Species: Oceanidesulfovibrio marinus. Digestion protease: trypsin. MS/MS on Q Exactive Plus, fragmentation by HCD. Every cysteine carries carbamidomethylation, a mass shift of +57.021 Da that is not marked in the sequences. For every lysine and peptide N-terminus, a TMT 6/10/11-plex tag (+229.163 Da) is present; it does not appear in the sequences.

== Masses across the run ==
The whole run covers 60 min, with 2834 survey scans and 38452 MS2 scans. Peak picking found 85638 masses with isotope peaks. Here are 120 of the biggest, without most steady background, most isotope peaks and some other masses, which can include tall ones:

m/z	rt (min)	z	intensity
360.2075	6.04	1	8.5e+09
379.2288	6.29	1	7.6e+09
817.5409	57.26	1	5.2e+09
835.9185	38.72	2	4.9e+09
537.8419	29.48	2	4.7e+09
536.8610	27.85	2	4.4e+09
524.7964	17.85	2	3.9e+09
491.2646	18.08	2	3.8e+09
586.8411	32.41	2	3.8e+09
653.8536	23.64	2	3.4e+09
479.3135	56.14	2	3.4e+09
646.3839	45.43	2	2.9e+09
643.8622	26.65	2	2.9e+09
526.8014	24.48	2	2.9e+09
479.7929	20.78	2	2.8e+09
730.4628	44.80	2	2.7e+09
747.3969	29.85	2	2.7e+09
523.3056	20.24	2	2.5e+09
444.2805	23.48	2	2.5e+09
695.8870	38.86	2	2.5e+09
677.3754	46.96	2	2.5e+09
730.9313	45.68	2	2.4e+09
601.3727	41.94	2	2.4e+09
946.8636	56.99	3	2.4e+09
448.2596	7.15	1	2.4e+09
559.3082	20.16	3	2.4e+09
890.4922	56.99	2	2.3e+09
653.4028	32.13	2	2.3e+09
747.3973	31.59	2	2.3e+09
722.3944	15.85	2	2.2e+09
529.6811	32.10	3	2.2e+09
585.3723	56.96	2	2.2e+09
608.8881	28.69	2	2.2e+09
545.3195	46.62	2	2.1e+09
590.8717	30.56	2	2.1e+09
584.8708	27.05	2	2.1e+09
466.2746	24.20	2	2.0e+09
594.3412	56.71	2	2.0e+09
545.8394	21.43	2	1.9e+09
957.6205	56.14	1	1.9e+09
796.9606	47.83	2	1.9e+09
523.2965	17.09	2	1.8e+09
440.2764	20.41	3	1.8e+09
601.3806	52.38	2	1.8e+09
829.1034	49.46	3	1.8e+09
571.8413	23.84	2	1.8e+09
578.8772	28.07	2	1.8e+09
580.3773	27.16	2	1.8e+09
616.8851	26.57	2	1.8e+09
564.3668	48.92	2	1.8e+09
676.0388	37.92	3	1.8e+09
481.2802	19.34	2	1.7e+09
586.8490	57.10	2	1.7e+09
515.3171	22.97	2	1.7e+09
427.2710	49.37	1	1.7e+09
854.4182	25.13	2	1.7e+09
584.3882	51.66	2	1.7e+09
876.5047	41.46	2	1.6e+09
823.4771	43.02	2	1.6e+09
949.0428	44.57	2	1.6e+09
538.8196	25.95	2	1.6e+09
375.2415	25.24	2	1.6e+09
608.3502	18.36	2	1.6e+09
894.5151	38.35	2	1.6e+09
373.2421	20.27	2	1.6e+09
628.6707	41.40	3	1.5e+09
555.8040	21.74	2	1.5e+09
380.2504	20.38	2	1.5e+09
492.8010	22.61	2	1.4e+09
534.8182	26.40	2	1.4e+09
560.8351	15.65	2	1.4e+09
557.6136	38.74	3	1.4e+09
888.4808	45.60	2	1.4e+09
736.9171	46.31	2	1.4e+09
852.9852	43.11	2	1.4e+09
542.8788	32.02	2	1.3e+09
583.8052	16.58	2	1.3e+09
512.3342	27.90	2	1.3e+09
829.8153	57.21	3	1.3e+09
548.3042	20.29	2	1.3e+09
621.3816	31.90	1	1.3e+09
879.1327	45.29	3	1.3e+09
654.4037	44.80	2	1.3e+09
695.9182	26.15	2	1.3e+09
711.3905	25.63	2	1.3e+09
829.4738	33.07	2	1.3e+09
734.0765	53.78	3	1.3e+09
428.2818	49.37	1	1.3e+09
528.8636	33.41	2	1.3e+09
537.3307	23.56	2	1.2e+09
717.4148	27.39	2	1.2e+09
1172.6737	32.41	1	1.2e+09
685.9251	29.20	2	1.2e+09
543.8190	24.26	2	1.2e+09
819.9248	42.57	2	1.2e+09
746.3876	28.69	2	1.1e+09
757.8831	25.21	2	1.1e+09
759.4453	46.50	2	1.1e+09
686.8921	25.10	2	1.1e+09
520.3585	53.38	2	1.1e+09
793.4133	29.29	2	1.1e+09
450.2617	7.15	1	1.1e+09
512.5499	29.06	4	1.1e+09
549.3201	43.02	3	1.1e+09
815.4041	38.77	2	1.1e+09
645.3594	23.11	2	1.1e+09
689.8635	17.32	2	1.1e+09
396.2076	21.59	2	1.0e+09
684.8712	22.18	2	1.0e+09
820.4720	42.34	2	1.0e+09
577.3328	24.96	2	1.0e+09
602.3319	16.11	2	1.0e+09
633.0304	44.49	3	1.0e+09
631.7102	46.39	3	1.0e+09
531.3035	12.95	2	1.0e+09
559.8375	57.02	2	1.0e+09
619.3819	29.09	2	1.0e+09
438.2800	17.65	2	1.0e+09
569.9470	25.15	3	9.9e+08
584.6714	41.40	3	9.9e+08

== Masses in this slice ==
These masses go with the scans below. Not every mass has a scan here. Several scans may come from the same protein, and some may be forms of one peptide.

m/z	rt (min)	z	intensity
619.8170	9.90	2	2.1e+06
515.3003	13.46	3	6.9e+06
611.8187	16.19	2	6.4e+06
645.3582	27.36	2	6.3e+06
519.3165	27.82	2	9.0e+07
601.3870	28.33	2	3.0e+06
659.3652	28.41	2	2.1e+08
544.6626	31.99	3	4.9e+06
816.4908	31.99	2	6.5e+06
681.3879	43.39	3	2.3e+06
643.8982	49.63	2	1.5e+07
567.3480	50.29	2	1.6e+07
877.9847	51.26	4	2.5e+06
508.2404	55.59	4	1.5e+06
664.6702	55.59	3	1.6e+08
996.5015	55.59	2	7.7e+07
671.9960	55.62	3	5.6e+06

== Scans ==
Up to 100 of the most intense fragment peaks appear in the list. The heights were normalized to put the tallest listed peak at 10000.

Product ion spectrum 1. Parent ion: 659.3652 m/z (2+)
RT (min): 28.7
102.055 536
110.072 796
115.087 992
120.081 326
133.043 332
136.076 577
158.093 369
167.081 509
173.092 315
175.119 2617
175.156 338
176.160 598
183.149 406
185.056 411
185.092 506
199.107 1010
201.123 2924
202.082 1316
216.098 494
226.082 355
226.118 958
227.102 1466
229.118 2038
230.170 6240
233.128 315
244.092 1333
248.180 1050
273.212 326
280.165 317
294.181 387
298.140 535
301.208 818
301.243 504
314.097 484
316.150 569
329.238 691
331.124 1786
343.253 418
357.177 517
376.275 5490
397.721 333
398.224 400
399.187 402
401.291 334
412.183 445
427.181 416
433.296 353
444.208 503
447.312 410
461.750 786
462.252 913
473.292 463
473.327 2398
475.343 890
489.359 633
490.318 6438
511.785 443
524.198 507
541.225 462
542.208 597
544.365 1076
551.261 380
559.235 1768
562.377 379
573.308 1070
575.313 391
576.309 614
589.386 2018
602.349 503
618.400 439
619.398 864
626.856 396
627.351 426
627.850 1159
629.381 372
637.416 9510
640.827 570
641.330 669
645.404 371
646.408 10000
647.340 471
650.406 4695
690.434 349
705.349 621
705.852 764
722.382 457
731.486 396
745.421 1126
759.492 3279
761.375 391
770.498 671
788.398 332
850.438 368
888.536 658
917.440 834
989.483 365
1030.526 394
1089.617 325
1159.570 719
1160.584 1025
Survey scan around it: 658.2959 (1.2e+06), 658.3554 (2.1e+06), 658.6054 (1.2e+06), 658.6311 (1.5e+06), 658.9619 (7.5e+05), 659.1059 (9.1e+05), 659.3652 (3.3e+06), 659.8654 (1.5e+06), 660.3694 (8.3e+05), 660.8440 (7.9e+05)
Best hit: VEDTNELLR
P(correct): 0.90
From: Probable periplasmic serine endoprotease DegP-like (DQK91_11640, A0A6P1ZI47)
Peak labels:
102.06 → Imm-E
158.09 → y1-NH3
175.12 → y1
230.17 → whole tag
301.24 → a1
329.24 → b1
401.29 → y3
573.31 → b3
627.35 → y5-NH3
745.42 → y6
788.40 → b5
917.44 → b6
989.48 → y8
1030.53 → b7

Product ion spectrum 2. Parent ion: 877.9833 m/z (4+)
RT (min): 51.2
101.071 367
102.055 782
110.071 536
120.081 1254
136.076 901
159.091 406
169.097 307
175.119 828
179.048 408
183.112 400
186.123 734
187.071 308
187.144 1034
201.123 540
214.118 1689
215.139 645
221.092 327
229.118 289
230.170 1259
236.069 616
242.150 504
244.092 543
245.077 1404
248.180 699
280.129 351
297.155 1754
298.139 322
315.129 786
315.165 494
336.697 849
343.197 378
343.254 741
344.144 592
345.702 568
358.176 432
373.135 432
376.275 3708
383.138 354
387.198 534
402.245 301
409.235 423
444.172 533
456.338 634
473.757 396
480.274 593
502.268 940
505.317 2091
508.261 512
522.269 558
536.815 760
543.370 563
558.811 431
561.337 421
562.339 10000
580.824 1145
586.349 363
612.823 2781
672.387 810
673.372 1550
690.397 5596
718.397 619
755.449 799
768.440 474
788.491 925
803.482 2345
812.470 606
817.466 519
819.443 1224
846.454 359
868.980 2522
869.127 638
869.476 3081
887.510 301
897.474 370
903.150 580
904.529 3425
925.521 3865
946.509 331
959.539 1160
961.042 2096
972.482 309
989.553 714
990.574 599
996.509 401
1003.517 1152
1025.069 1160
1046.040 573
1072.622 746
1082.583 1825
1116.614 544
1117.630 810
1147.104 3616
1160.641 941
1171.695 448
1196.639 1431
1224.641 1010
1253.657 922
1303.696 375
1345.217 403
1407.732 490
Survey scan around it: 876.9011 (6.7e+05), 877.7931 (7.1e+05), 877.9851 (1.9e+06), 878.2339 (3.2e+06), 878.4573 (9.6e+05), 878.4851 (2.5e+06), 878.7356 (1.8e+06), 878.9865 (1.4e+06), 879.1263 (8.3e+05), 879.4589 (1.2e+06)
Best hit: IISPDGFIVTNNHVIAGADEVNVTLQGEK
P(correct): 0.99
From: Probable periplasmic serine endoprotease DegP-like (DQK91_11640, A0A6P1ZI47)
Peak labels:
101.07 → Imm-Q
102.06 → Imm-E
110.07 → Imm-H
120.08 → Imm-F
183.11 → int(IS-H2O)
186.12 → int(VN-CO)
187.07 → int(AD)
187.14 → int(TL-CO)
201.12 → int(IS)
214.12 → int(VN)
215.14 → int(TL)
229.12 → int(EV)
230.17 → whole tag
242.15 → int(LQ)
244.09 → int(GAD)
245.08 → int(DE)
297.16 → int(VTN-H2O)
315.13 → int(QGE)
315.17 → int(VTN)
336.70 → y4-H2O++
343.20 → int(TLQ)
343.25 → b1
344.14 → int(DEV)
345.70 → y4++
373.14 → int(GADE)
376.28 → y1
402.25 → y5++
456.34 → b2
505.32 → y2
543.37 → b3
562.34 → y3
672.39 → y4-H2O
690.40 → y4
755.45 → b5
803.48 → y5
812.47 → b6
819.44 → b13++
868.98 → b14++
869.48 → b14++ iso1
887.51 → y6-NH3
904.53 → y6
925.52 → b15++
959.54 → b7
961.04 → b16++
989.55 → b17++
1025.07 → b18++
1072.62 → b8
1082.58 → b19++
1117.63 → y8
1147.10 → b20++
1171.70 → b9
1196.64 → b21++
1253.66 → b22++

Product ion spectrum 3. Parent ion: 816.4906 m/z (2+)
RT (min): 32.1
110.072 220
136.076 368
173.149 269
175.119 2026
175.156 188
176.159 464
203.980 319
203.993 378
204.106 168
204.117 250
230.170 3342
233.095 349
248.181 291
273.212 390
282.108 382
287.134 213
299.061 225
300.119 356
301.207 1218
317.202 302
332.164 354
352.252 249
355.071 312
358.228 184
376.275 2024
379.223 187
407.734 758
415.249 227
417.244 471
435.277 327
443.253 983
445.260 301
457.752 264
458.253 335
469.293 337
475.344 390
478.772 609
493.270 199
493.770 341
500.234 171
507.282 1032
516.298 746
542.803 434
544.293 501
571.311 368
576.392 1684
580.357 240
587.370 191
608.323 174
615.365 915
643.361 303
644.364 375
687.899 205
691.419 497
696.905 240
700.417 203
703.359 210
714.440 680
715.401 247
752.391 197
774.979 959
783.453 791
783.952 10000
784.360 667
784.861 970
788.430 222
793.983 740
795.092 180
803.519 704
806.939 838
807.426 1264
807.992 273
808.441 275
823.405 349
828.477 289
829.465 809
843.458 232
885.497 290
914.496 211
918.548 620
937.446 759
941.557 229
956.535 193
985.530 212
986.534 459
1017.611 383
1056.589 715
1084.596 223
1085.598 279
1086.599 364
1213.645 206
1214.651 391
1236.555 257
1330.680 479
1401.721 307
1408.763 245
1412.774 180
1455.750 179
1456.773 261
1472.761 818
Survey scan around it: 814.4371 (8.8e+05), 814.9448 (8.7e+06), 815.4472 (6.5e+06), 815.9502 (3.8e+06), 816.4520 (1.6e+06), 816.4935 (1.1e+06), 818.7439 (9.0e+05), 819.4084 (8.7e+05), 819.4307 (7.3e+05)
Best hit: AGSAVVNIN[Deamidated]TVK
P(correct): 0.95
From: Probable periplasmic serine endoprotease DegP-like (DQK91_11640, A0A6P1ZI47)
Peak labels:
230.17 → whole tag
273.21 → a1
301.21 → b1
358.23 → b2
376.28 → y1
445.26 → b3
475.34 → y2
516.30 → b4
576.39 → y3
587.37 → a5
615.37 → b5
691.42 → y4
714.44 → b6
828.48 → b7
918.55 → y6
941.56 → b8
1017.61 → y7
1056.59 → b9

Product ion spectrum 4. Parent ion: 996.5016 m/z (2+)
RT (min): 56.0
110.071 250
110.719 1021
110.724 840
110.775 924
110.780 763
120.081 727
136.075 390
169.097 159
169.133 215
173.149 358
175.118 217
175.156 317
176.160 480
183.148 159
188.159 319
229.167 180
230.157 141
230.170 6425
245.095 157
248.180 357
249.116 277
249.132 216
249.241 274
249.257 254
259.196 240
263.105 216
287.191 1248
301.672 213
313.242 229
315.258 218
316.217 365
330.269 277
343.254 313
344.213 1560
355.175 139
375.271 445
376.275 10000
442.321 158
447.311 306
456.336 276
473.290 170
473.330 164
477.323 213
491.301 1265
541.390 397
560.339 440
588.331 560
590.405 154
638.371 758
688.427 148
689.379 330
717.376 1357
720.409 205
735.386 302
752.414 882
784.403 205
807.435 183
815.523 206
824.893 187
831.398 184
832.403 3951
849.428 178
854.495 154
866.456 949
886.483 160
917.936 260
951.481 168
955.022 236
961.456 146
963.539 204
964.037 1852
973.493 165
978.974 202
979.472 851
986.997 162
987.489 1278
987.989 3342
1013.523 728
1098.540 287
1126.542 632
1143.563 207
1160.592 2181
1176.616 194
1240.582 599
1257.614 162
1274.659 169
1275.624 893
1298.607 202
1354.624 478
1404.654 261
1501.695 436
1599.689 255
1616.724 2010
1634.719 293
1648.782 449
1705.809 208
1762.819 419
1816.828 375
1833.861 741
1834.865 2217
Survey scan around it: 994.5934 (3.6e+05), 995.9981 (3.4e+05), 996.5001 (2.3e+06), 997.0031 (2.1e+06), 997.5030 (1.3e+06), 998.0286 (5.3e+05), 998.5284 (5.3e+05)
Best hit: GGPFEDFFNNFDK
P(correct): 0.99
From: Probable periplasmic serine endoprotease DegP-like (DQK91_11640, A0A6P1ZI47)
Peak labels:
120.08 → Imm-F
230.17 → whole tag
259.20 → a1
287.19 → b1
316.22 → a2
344.21 → b2
376.28 → y1
473.29 → y2-H2O
491.30 → y2
560.34 → a4
588.33 → b4
638.37 → y3
689.38 → a5
717.38 → b5
735.39 → y4-NH3
752.41 → y4
824.89 → y11++
832.40 → b6
849.43 → y5-NH3
866.46 → y5
951.48 → a7
961.46 → b7-H2O
979.47 → b7
987.49 → p-H2O++
987.99 → p-NH3++
1013.52 → y6
1098.54 → a8
1126.54 → b8
1143.56 → y7-NH3
1160.59 → y7
1240.58 → b9
1257.61 → y8-H2O
1275.62 → y8
1354.62 → b10
1404.65 → y9
1501.70 → b11
1599.69 → b12-NH3
1616.72 → b12
1648.78 → y11
1705.81 → y12

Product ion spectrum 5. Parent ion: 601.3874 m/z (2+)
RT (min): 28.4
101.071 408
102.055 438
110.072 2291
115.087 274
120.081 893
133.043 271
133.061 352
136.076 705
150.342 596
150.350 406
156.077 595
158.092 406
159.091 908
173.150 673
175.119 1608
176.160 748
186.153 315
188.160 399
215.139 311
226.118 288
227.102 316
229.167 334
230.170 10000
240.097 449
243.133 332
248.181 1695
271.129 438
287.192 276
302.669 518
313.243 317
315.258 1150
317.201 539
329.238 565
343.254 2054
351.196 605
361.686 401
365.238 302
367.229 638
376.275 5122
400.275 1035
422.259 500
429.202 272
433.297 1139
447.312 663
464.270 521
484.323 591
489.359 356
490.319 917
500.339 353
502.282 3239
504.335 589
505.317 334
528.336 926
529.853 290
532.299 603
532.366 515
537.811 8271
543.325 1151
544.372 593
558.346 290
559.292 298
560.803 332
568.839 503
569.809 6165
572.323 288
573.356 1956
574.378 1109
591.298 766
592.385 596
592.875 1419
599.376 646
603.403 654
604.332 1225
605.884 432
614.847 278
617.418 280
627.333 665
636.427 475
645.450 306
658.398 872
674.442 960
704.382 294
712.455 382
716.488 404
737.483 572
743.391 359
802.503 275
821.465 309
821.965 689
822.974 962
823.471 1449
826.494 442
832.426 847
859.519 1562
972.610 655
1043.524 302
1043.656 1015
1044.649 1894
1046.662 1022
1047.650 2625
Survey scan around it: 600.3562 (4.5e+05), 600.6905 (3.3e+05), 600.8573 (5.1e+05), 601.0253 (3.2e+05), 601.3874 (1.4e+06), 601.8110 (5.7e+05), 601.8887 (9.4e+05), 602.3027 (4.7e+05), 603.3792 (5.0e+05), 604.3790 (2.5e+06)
Best hit: LGQALNK
P(correct): 0.99
From: MBL fold metallo-hydrolase (E8L03_03655, A0ABX6NCK7)
Peak labels:
101.07 → Imm-Q
230.17 → whole tag
315.26 → a1
343.25 → b1
376.28 → y1
400.28 → b2
490.32 → y2
500.34 → a3
528.34 → b3
592.39 → p-H2O++
592.88 → p-NH3++
599.38 → b4
603.40 → y3
674.44 → y4
712.46 → b5
802.50 → y5
826.49 → b6
859.52 → y6

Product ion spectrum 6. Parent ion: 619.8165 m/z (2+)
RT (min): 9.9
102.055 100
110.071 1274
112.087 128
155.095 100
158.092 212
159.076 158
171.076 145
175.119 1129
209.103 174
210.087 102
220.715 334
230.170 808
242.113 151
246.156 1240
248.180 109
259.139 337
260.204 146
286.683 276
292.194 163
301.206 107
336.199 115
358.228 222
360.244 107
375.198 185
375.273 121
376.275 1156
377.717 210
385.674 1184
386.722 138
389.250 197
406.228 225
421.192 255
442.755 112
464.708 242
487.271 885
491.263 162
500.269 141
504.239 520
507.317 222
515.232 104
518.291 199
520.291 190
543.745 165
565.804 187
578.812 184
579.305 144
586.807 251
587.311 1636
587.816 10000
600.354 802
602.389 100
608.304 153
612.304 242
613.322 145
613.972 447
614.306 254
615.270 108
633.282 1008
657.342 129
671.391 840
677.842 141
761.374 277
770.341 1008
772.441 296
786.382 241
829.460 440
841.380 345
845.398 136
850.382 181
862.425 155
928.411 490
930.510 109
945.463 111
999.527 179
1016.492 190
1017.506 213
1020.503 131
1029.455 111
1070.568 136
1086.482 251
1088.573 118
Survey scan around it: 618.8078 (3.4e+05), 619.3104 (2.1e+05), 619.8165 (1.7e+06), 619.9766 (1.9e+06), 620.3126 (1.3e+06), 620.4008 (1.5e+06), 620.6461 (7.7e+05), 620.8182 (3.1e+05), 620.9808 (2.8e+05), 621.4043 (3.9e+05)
Best hit: M[Oxidation]TNEEITR
P(correct): 0.90
From: MBL fold metallo-hydrolase (E8L03_03655, A0ABX6NCK7)
Peak labels:
102.06 → Imm-E
112.09 → Imm-R-NH3
158.09 → y1-NH3
175.12 → y1
230.17 → whole tag
259.14 → y2-NH3
389.25 → y3
518.29 → y4
587.82 → p-CH4SO++
657.34 → b4-CH4SO
761.37 → y6
786.38 → b5-CH4SO
845.40 → y7-NH3
850.38 → b5
862.43 → y7
Likely also present: QEIATGTSAHEEEAR [z=3] - y2 246.16, y3 375.20, b2 487.27, y4 504.24, b3 600.35, y5 633.28, b4 671.39, y6 770.34, b5 772.44, b6 829.46, y7 841.38, y8 928.41, b7 930.51, y9 1029.46, y10 1086.48, b9 1088.57

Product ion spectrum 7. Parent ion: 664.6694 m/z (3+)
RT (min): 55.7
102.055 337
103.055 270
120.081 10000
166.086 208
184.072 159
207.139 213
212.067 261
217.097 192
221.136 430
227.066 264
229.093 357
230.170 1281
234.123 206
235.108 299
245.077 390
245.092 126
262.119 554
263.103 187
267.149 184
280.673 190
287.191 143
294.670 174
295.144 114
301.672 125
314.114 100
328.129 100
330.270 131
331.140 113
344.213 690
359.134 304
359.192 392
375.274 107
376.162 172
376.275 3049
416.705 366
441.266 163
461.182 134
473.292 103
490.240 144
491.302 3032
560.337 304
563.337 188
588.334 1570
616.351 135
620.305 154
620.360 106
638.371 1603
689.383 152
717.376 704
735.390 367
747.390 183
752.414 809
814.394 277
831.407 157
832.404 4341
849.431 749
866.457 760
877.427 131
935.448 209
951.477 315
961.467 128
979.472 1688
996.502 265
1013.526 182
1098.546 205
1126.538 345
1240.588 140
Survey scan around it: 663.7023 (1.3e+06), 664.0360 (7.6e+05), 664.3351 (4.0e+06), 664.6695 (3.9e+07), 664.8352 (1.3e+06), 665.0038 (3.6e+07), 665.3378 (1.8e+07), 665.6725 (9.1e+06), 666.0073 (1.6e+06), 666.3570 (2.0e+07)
The same neutral mass as scan 4, in a different charge state and at about the same time. Shared peaks include that scan's b8, b9, y1, y2, y3, y4, y5 and y6.
Best hit: GGPFEDFFNNFDK
P(correct): 0.99
From: Probable periplasmic serine endoprotease DegP-like (DQK91_11640, A0A6P1ZI47)
Peak labels:
102.06 → Imm-E
120.08 → Imm-F
227.07 → int(ED-H2O)
229.09 → int(NN)
230.17 → whole tag
234.12 → int(FN-CO)
235.11 → int(DF-CO)
245.08 → int(ED)
262.12 → int(FN)
263.10 → int(DF)
267.15 → int(FF-CO)
287.19 → b1
295.14 → int(FF)
344.21 → b2
376.16 → int(FNN)
376.28 → y1
441.27 → b3
473.29 → y2-H2O
491.30 → y2
560.34 → a4
588.33 → b4
620.36 → y3-H2O
638.37 → y3
689.38 → a5
717.38 → b5
735.39 → y4-NH3
752.41 → y4
814.39 → b6-H2O
832.40 → b6
849.43 → y5-NH3
866.46 → y5
951.48 → a7
961.47 → b7-H2O
979.47 → b7
996.50 → y6-NH3
1013.53 → y6
1098.55 → a8
1126.54 → b8
1240.59 → b9

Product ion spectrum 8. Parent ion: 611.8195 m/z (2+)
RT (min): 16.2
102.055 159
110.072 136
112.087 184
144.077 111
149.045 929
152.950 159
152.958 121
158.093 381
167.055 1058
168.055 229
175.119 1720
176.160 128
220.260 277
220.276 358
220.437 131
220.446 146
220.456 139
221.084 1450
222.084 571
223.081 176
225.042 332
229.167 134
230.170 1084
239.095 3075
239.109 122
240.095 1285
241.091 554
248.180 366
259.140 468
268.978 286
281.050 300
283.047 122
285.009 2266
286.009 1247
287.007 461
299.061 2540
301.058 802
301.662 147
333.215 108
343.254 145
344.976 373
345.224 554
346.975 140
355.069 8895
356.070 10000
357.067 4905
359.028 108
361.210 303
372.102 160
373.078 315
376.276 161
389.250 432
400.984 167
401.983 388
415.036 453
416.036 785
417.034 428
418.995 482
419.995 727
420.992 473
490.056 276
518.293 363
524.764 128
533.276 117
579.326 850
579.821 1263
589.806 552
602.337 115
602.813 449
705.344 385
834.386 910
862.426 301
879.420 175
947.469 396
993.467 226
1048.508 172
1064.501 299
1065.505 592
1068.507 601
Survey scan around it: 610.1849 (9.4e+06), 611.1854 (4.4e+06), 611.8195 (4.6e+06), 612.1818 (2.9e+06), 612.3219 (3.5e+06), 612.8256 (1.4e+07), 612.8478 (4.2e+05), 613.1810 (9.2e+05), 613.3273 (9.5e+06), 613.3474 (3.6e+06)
Against scan 6, the neutral mass is about 15.99 Da lighter. Shared peaks include that scan's y1, y3, y4 and y7. Shifted by that mass: scan 6's b5 to 834.39.
Best hit: MTNEEITR
P(correct): 0.90
From: MBL fold metallo-hydrolase (E8L03_03655, A0ABX6NCK7)
Peak labels:
102.06 → Imm-E
112.09 → Imm-R-NH3
158.09 → y1-NH3
175.12 → y1
230.17 → whole tag
259.14 → y2-NH3
333.22 → a1
361.21 → b1
389.25 → y3
518.29 → y4
602.81 → p-H2O++
705.34 → b4
834.39 → b5
862.43 → y7
947.47 → b6
1048.51 → b7

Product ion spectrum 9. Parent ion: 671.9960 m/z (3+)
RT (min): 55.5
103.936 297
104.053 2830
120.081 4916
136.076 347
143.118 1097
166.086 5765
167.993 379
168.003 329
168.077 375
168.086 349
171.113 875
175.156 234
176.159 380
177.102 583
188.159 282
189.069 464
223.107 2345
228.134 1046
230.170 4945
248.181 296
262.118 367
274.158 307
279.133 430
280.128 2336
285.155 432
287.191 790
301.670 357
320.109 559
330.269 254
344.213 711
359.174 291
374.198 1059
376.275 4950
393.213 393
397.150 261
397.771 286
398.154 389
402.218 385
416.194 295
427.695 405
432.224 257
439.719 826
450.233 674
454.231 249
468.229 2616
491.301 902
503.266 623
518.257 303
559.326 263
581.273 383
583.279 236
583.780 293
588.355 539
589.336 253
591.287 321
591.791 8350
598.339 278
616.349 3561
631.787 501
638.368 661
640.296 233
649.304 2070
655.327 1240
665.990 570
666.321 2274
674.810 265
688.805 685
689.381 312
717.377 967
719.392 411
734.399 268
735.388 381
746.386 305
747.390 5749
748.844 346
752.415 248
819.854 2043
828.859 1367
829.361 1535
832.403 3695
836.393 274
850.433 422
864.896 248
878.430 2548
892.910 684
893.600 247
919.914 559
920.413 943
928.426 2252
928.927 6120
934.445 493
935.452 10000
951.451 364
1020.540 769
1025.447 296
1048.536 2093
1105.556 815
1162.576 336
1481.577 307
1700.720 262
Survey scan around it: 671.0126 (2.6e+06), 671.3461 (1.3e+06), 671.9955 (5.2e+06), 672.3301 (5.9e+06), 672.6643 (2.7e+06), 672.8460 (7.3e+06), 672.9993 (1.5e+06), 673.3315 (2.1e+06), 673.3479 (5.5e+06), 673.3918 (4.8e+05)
Best hit: not identified

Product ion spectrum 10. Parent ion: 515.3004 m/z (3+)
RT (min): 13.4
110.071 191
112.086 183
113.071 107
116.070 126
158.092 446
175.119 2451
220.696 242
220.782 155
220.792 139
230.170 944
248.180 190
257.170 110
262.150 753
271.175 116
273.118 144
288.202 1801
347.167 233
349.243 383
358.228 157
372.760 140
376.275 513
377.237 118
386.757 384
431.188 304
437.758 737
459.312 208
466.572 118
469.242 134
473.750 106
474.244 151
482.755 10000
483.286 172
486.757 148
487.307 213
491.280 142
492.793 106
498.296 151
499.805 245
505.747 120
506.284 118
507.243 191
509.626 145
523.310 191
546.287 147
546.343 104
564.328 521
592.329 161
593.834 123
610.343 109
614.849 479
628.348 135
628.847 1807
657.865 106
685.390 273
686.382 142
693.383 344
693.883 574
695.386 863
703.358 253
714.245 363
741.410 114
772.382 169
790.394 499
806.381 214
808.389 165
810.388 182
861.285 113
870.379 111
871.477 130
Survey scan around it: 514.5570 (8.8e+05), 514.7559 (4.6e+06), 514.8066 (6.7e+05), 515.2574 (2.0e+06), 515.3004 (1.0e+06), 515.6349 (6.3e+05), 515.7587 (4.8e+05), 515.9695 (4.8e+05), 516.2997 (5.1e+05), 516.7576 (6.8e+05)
Best hit: QGKPEEEIR
P(correct): 0.99
From: MBL fold metallo-hydrolase (E8L03_03655, A0ABX6NCK7)
Peak labels:
112.09 → Imm-R-NH3
158.09 → y1-NH3
175.12 → y1
230.17 → whole tag
271.18 → y2-NH3
288.20 → y2
358.23 → b1
386.76 → b3++
499.81 → b5++
509.63 → p-NH3+++
546.29 → y4
564.33 → b6++
593.83 → y8++
628.85 → b7++
685.39 → b8++
772.38 → y6

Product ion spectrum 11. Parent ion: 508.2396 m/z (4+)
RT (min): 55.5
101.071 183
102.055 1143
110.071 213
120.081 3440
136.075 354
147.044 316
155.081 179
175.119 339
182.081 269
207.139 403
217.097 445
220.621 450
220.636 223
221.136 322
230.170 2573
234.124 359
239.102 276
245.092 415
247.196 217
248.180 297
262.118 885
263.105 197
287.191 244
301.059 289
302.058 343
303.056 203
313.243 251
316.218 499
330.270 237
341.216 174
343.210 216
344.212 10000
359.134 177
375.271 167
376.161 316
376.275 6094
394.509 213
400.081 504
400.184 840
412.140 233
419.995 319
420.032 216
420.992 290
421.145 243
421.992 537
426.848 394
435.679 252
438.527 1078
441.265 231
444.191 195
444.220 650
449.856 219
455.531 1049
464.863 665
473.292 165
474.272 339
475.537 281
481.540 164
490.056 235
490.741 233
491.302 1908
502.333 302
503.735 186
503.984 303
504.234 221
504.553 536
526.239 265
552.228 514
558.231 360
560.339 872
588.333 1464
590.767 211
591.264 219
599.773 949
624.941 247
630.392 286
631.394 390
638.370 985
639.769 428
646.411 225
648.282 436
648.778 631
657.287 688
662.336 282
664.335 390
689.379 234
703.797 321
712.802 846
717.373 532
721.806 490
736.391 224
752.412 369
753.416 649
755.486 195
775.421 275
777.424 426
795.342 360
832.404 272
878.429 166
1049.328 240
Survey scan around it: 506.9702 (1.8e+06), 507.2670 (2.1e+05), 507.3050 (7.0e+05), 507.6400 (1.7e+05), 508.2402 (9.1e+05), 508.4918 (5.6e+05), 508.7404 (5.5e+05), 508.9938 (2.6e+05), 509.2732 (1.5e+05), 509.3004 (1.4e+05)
Best hit: no confident match

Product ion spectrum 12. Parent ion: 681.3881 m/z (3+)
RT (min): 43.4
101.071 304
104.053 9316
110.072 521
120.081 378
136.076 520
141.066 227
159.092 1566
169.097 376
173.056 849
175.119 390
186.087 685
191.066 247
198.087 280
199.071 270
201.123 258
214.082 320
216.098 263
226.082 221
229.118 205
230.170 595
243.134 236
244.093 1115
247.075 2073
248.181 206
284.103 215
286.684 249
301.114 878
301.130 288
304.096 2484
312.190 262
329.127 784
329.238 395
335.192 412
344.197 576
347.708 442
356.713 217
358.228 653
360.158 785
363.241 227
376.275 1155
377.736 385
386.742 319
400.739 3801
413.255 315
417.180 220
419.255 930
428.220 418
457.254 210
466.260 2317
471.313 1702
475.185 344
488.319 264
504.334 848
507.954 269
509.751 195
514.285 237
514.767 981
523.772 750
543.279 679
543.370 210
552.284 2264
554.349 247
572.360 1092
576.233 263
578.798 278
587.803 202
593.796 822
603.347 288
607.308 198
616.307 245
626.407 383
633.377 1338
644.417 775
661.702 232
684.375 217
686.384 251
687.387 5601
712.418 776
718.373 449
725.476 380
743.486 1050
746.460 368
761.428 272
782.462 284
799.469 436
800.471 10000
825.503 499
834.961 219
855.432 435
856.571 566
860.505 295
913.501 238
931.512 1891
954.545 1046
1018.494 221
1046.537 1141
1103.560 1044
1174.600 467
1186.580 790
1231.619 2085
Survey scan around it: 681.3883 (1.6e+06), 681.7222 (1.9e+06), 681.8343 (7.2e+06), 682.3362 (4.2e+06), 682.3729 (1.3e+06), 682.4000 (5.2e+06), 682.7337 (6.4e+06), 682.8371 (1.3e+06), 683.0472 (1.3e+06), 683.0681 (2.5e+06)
Best hit: TVLTVLPAYHDDVITR
P(correct): 0.90
From: MBL fold metallo-hydrolase (E8L03_03655, A0ABX6NCK7)
Peak labels:
110.07 → Imm-H
136.08 → Imm-Y
175.12 → y1
230.17 → whole tag
428.22 → y7++
488.32 → y4
509.75 → y8++
543.37 → b3
593.80 → y10++
603.35 → y5
626.41 → b4-H2O
644.42 → b4
718.37 → y6
725.48 → b5-H2O
743.49 → b5
855.43 → y7
856.57 → b6
1018.49 → y8
1186.58 → y10

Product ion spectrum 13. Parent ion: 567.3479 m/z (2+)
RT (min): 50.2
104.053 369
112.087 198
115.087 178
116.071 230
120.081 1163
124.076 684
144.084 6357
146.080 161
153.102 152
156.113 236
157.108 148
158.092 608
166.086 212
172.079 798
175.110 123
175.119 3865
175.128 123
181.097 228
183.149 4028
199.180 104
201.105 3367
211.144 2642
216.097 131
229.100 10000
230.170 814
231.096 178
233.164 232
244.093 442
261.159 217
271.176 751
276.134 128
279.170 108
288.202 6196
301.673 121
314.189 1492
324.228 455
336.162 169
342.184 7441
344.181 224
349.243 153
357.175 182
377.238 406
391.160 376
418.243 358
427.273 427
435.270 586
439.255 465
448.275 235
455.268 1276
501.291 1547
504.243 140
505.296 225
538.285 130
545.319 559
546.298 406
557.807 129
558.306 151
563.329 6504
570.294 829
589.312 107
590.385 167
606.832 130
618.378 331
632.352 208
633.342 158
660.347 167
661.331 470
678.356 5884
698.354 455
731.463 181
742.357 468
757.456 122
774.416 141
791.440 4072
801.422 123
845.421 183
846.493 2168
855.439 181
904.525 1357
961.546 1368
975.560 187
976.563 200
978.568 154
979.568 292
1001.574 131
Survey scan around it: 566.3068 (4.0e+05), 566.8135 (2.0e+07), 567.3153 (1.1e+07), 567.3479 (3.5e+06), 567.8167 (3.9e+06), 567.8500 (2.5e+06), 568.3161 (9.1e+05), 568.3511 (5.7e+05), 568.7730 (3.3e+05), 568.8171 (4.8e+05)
Best hit: FAGLLDLR
P(correct): 0.99
From: MBL fold metallo-hydrolase (E8L03_03655, A0ABX6NCK7)
Peak labels:
112.09 → Imm-R-NH3
120.08 → Imm-F
157.11 → y1-H2O
158.09 → y1-NH3
175.12 → y1
230.17 → whole tag
271.18 → y2-NH3
288.20 → y2
349.24 → a1
377.24 → b1
448.28 → b2
505.30 → b3
590.39 → a4
618.38 → b4
731.46 → b5
757.46 → y7
846.49 → b6

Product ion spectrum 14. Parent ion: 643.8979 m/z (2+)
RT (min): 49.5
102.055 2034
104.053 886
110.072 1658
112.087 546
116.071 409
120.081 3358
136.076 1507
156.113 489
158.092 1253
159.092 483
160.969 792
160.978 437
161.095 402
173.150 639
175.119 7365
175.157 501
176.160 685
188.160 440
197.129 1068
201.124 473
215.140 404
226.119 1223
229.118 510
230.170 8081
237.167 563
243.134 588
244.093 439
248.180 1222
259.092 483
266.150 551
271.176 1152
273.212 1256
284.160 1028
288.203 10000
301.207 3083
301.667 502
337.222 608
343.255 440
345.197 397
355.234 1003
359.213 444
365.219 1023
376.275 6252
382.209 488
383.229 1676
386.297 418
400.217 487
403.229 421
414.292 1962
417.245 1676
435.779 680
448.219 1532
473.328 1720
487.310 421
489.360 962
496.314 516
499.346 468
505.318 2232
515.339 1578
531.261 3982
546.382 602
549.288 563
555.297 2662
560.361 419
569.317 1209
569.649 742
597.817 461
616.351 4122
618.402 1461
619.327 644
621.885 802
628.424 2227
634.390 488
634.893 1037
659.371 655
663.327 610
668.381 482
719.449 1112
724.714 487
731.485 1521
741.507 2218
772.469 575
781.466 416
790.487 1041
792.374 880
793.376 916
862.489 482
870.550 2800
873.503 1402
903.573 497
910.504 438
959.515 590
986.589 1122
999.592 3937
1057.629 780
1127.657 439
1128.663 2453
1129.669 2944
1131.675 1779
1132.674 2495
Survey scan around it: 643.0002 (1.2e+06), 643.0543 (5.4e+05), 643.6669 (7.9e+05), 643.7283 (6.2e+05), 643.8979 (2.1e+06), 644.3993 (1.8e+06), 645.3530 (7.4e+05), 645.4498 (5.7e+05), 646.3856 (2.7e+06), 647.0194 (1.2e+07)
Best hit: AITLLEEIR
P(correct): 0.99
From: MBL fold metallo-hydrolase (E8L03_03655, A0ABX6NCK7)
Peak labels:
102.06 → Imm-E
112.09 → Imm-R-NH3
158.09 → y1-NH3
175.12 → y1
230.17 → whole tag
271.18 → y2-NH3
273.21 → a1
288.20 → y2
301.21 → b1
386.30 → a2
400.22 → y3-NH3
414.29 → b2
417.25 → y3
515.34 → b3
628.42 → b4
634.89 → p-H2O++
659.37 → y5
741.51 → b5
870.55 → b6
873.50 → y7
986.59 → y8
999.59 → b7

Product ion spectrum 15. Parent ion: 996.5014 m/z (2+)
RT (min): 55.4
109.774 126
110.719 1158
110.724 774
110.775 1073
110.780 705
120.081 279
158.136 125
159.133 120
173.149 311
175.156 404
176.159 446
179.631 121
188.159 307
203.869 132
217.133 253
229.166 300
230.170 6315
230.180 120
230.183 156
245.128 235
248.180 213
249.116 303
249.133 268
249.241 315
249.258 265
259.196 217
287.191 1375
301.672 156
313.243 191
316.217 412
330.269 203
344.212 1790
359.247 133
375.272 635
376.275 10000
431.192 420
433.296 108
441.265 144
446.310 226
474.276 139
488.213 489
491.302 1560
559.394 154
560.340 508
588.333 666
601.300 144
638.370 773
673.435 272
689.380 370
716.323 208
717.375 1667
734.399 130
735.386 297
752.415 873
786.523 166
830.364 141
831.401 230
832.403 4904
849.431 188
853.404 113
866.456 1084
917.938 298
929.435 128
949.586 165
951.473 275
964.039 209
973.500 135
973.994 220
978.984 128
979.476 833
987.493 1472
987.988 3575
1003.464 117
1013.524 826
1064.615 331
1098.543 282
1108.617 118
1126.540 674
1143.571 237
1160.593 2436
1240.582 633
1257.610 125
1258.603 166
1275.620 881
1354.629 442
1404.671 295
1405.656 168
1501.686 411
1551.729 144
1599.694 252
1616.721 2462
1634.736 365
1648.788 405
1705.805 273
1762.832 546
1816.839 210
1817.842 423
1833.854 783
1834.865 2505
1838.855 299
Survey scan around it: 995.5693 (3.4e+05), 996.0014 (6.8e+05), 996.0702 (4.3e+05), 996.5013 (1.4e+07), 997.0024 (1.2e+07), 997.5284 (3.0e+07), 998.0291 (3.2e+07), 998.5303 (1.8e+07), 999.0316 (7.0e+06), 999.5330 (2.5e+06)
Same precursor as scan 4. The peaks in common include scan 4's y4, y5, y6, y7, y8, y9, y11 and y12.
Best hit: GGPFEDFFNNFDK
P(correct): 0.99
From: Probable periplasmic serine endoprotease DegP-like (DQK91_11640, A0A6P1ZI47)
Peak labels:
120.08 → Imm-F
217.13 → int(PF-CO)
230.17 → whole tag
245.13 → int(PF)
259.20 → a1
287.19 → b1
316.22 → a2
344.21 → b2
359.25 → y1-NH3
376.28 → y1
431.19 → int(GPFE)
441.27 → b3
474.28 → y2-NH3
491.30 → y2
560.34 → a4
588.33 → b4
638.37 → y3
689.38 → a5
717.38 → b5
734.40 → y4-H2O
735.39 → y4-NH3
752.42 → y4
832.40 → b6
849.43 → y5-NH3
853.40 → y12++
866.46 → y5
951.47 → a7
979.48 → b7
987.49 → p-H2O++
987.99 → p-NH3++
1013.52 → y6
1098.54 → a8
1126.54 → b8
1143.57 → y7-NH3
1160.59 → y7
1240.58 → b9
1257.61 → y8-H2O
1258.60 → y8-NH3
1275.62 → y8
1354.63 → b10
1404.67 → y9
1501.69 → b11
1551.73 → y10
1599.69 → b12-NH3
1616.72 → b12
1648.79 → y11
1705.81 → y12

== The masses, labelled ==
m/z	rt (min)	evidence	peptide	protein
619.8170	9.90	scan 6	M[Oxidation]TNEEITR	MBL fold metallo-hydrolase (A0ABX6NCK7)
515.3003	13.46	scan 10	QGKPEEEIR	MBL fold metallo-hydrolase (A0ABX6NCK7)
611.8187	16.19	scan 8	MTNEEITR	MBL fold metallo-hydrolase (A0ABX6NCK7)
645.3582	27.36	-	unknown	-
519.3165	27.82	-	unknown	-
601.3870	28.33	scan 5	LGQALNK	MBL fold metallo-hydrolase (A0ABX6NCK7)
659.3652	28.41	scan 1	VEDTNELLR	Probable periplasmic serine endoprotease DegP-like (A0A6P1ZI47)
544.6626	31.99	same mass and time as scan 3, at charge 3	AGSAVVNIN[Deamidated]TVK	Probable periplasmic serine endoprotease DegP-like (A0A6P1ZI47)
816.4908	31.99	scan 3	AGSAVVNIN[Deamidated]TVK	Probable periplasmic serine endoprotease DegP-like (A0A6P1ZI47)
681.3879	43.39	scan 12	TVLTVLPAYHDDVITR	MBL fold metallo-hydrolase (A0ABX6NCK7)
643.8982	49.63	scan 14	AITLLEEIR	MBL fold metallo-hydrolase (A0ABX6NCK7)
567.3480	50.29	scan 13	FAGLLDLR	MBL fold metallo-hydrolase (A0ABX6NCK7)
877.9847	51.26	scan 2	IISPDGFIVTNNHVIAGADEVNVTLQGEK	Probable periplasmic serine endoprotease DegP-like (A0A6P1ZI47)
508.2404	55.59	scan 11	unknown	-
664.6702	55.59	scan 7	GGPFEDFFNNFDK	Probable periplasmic serine endoprotease DegP-like (A0A6P1ZI47)
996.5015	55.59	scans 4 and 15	GGPFEDFFNNFDK	Probable periplasmic serine endoprotease DegP-like (A0A6P1ZI47)
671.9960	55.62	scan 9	unknown	-

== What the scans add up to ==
- Scans 1, 2, 3, 4, 7 and 15: 4 peptides of Probable periplasmic serine endoprotease DegP-like (DQK91_11640, A0A6P1ZI47). These scans cover residues 43-54, 72-84, 101-129 and 322-330 of its 476 residues.
- Scans 5, 6, 8, 10, 12, 13 and 14: 6 peptides of MBL fold metallo-hydrolase (E8L03_03655, A0ABX6NCK7). These scans cover residues 1-8, 58-66, 172-180, 650-657, 684-699 and 840-846 of its 972 residues.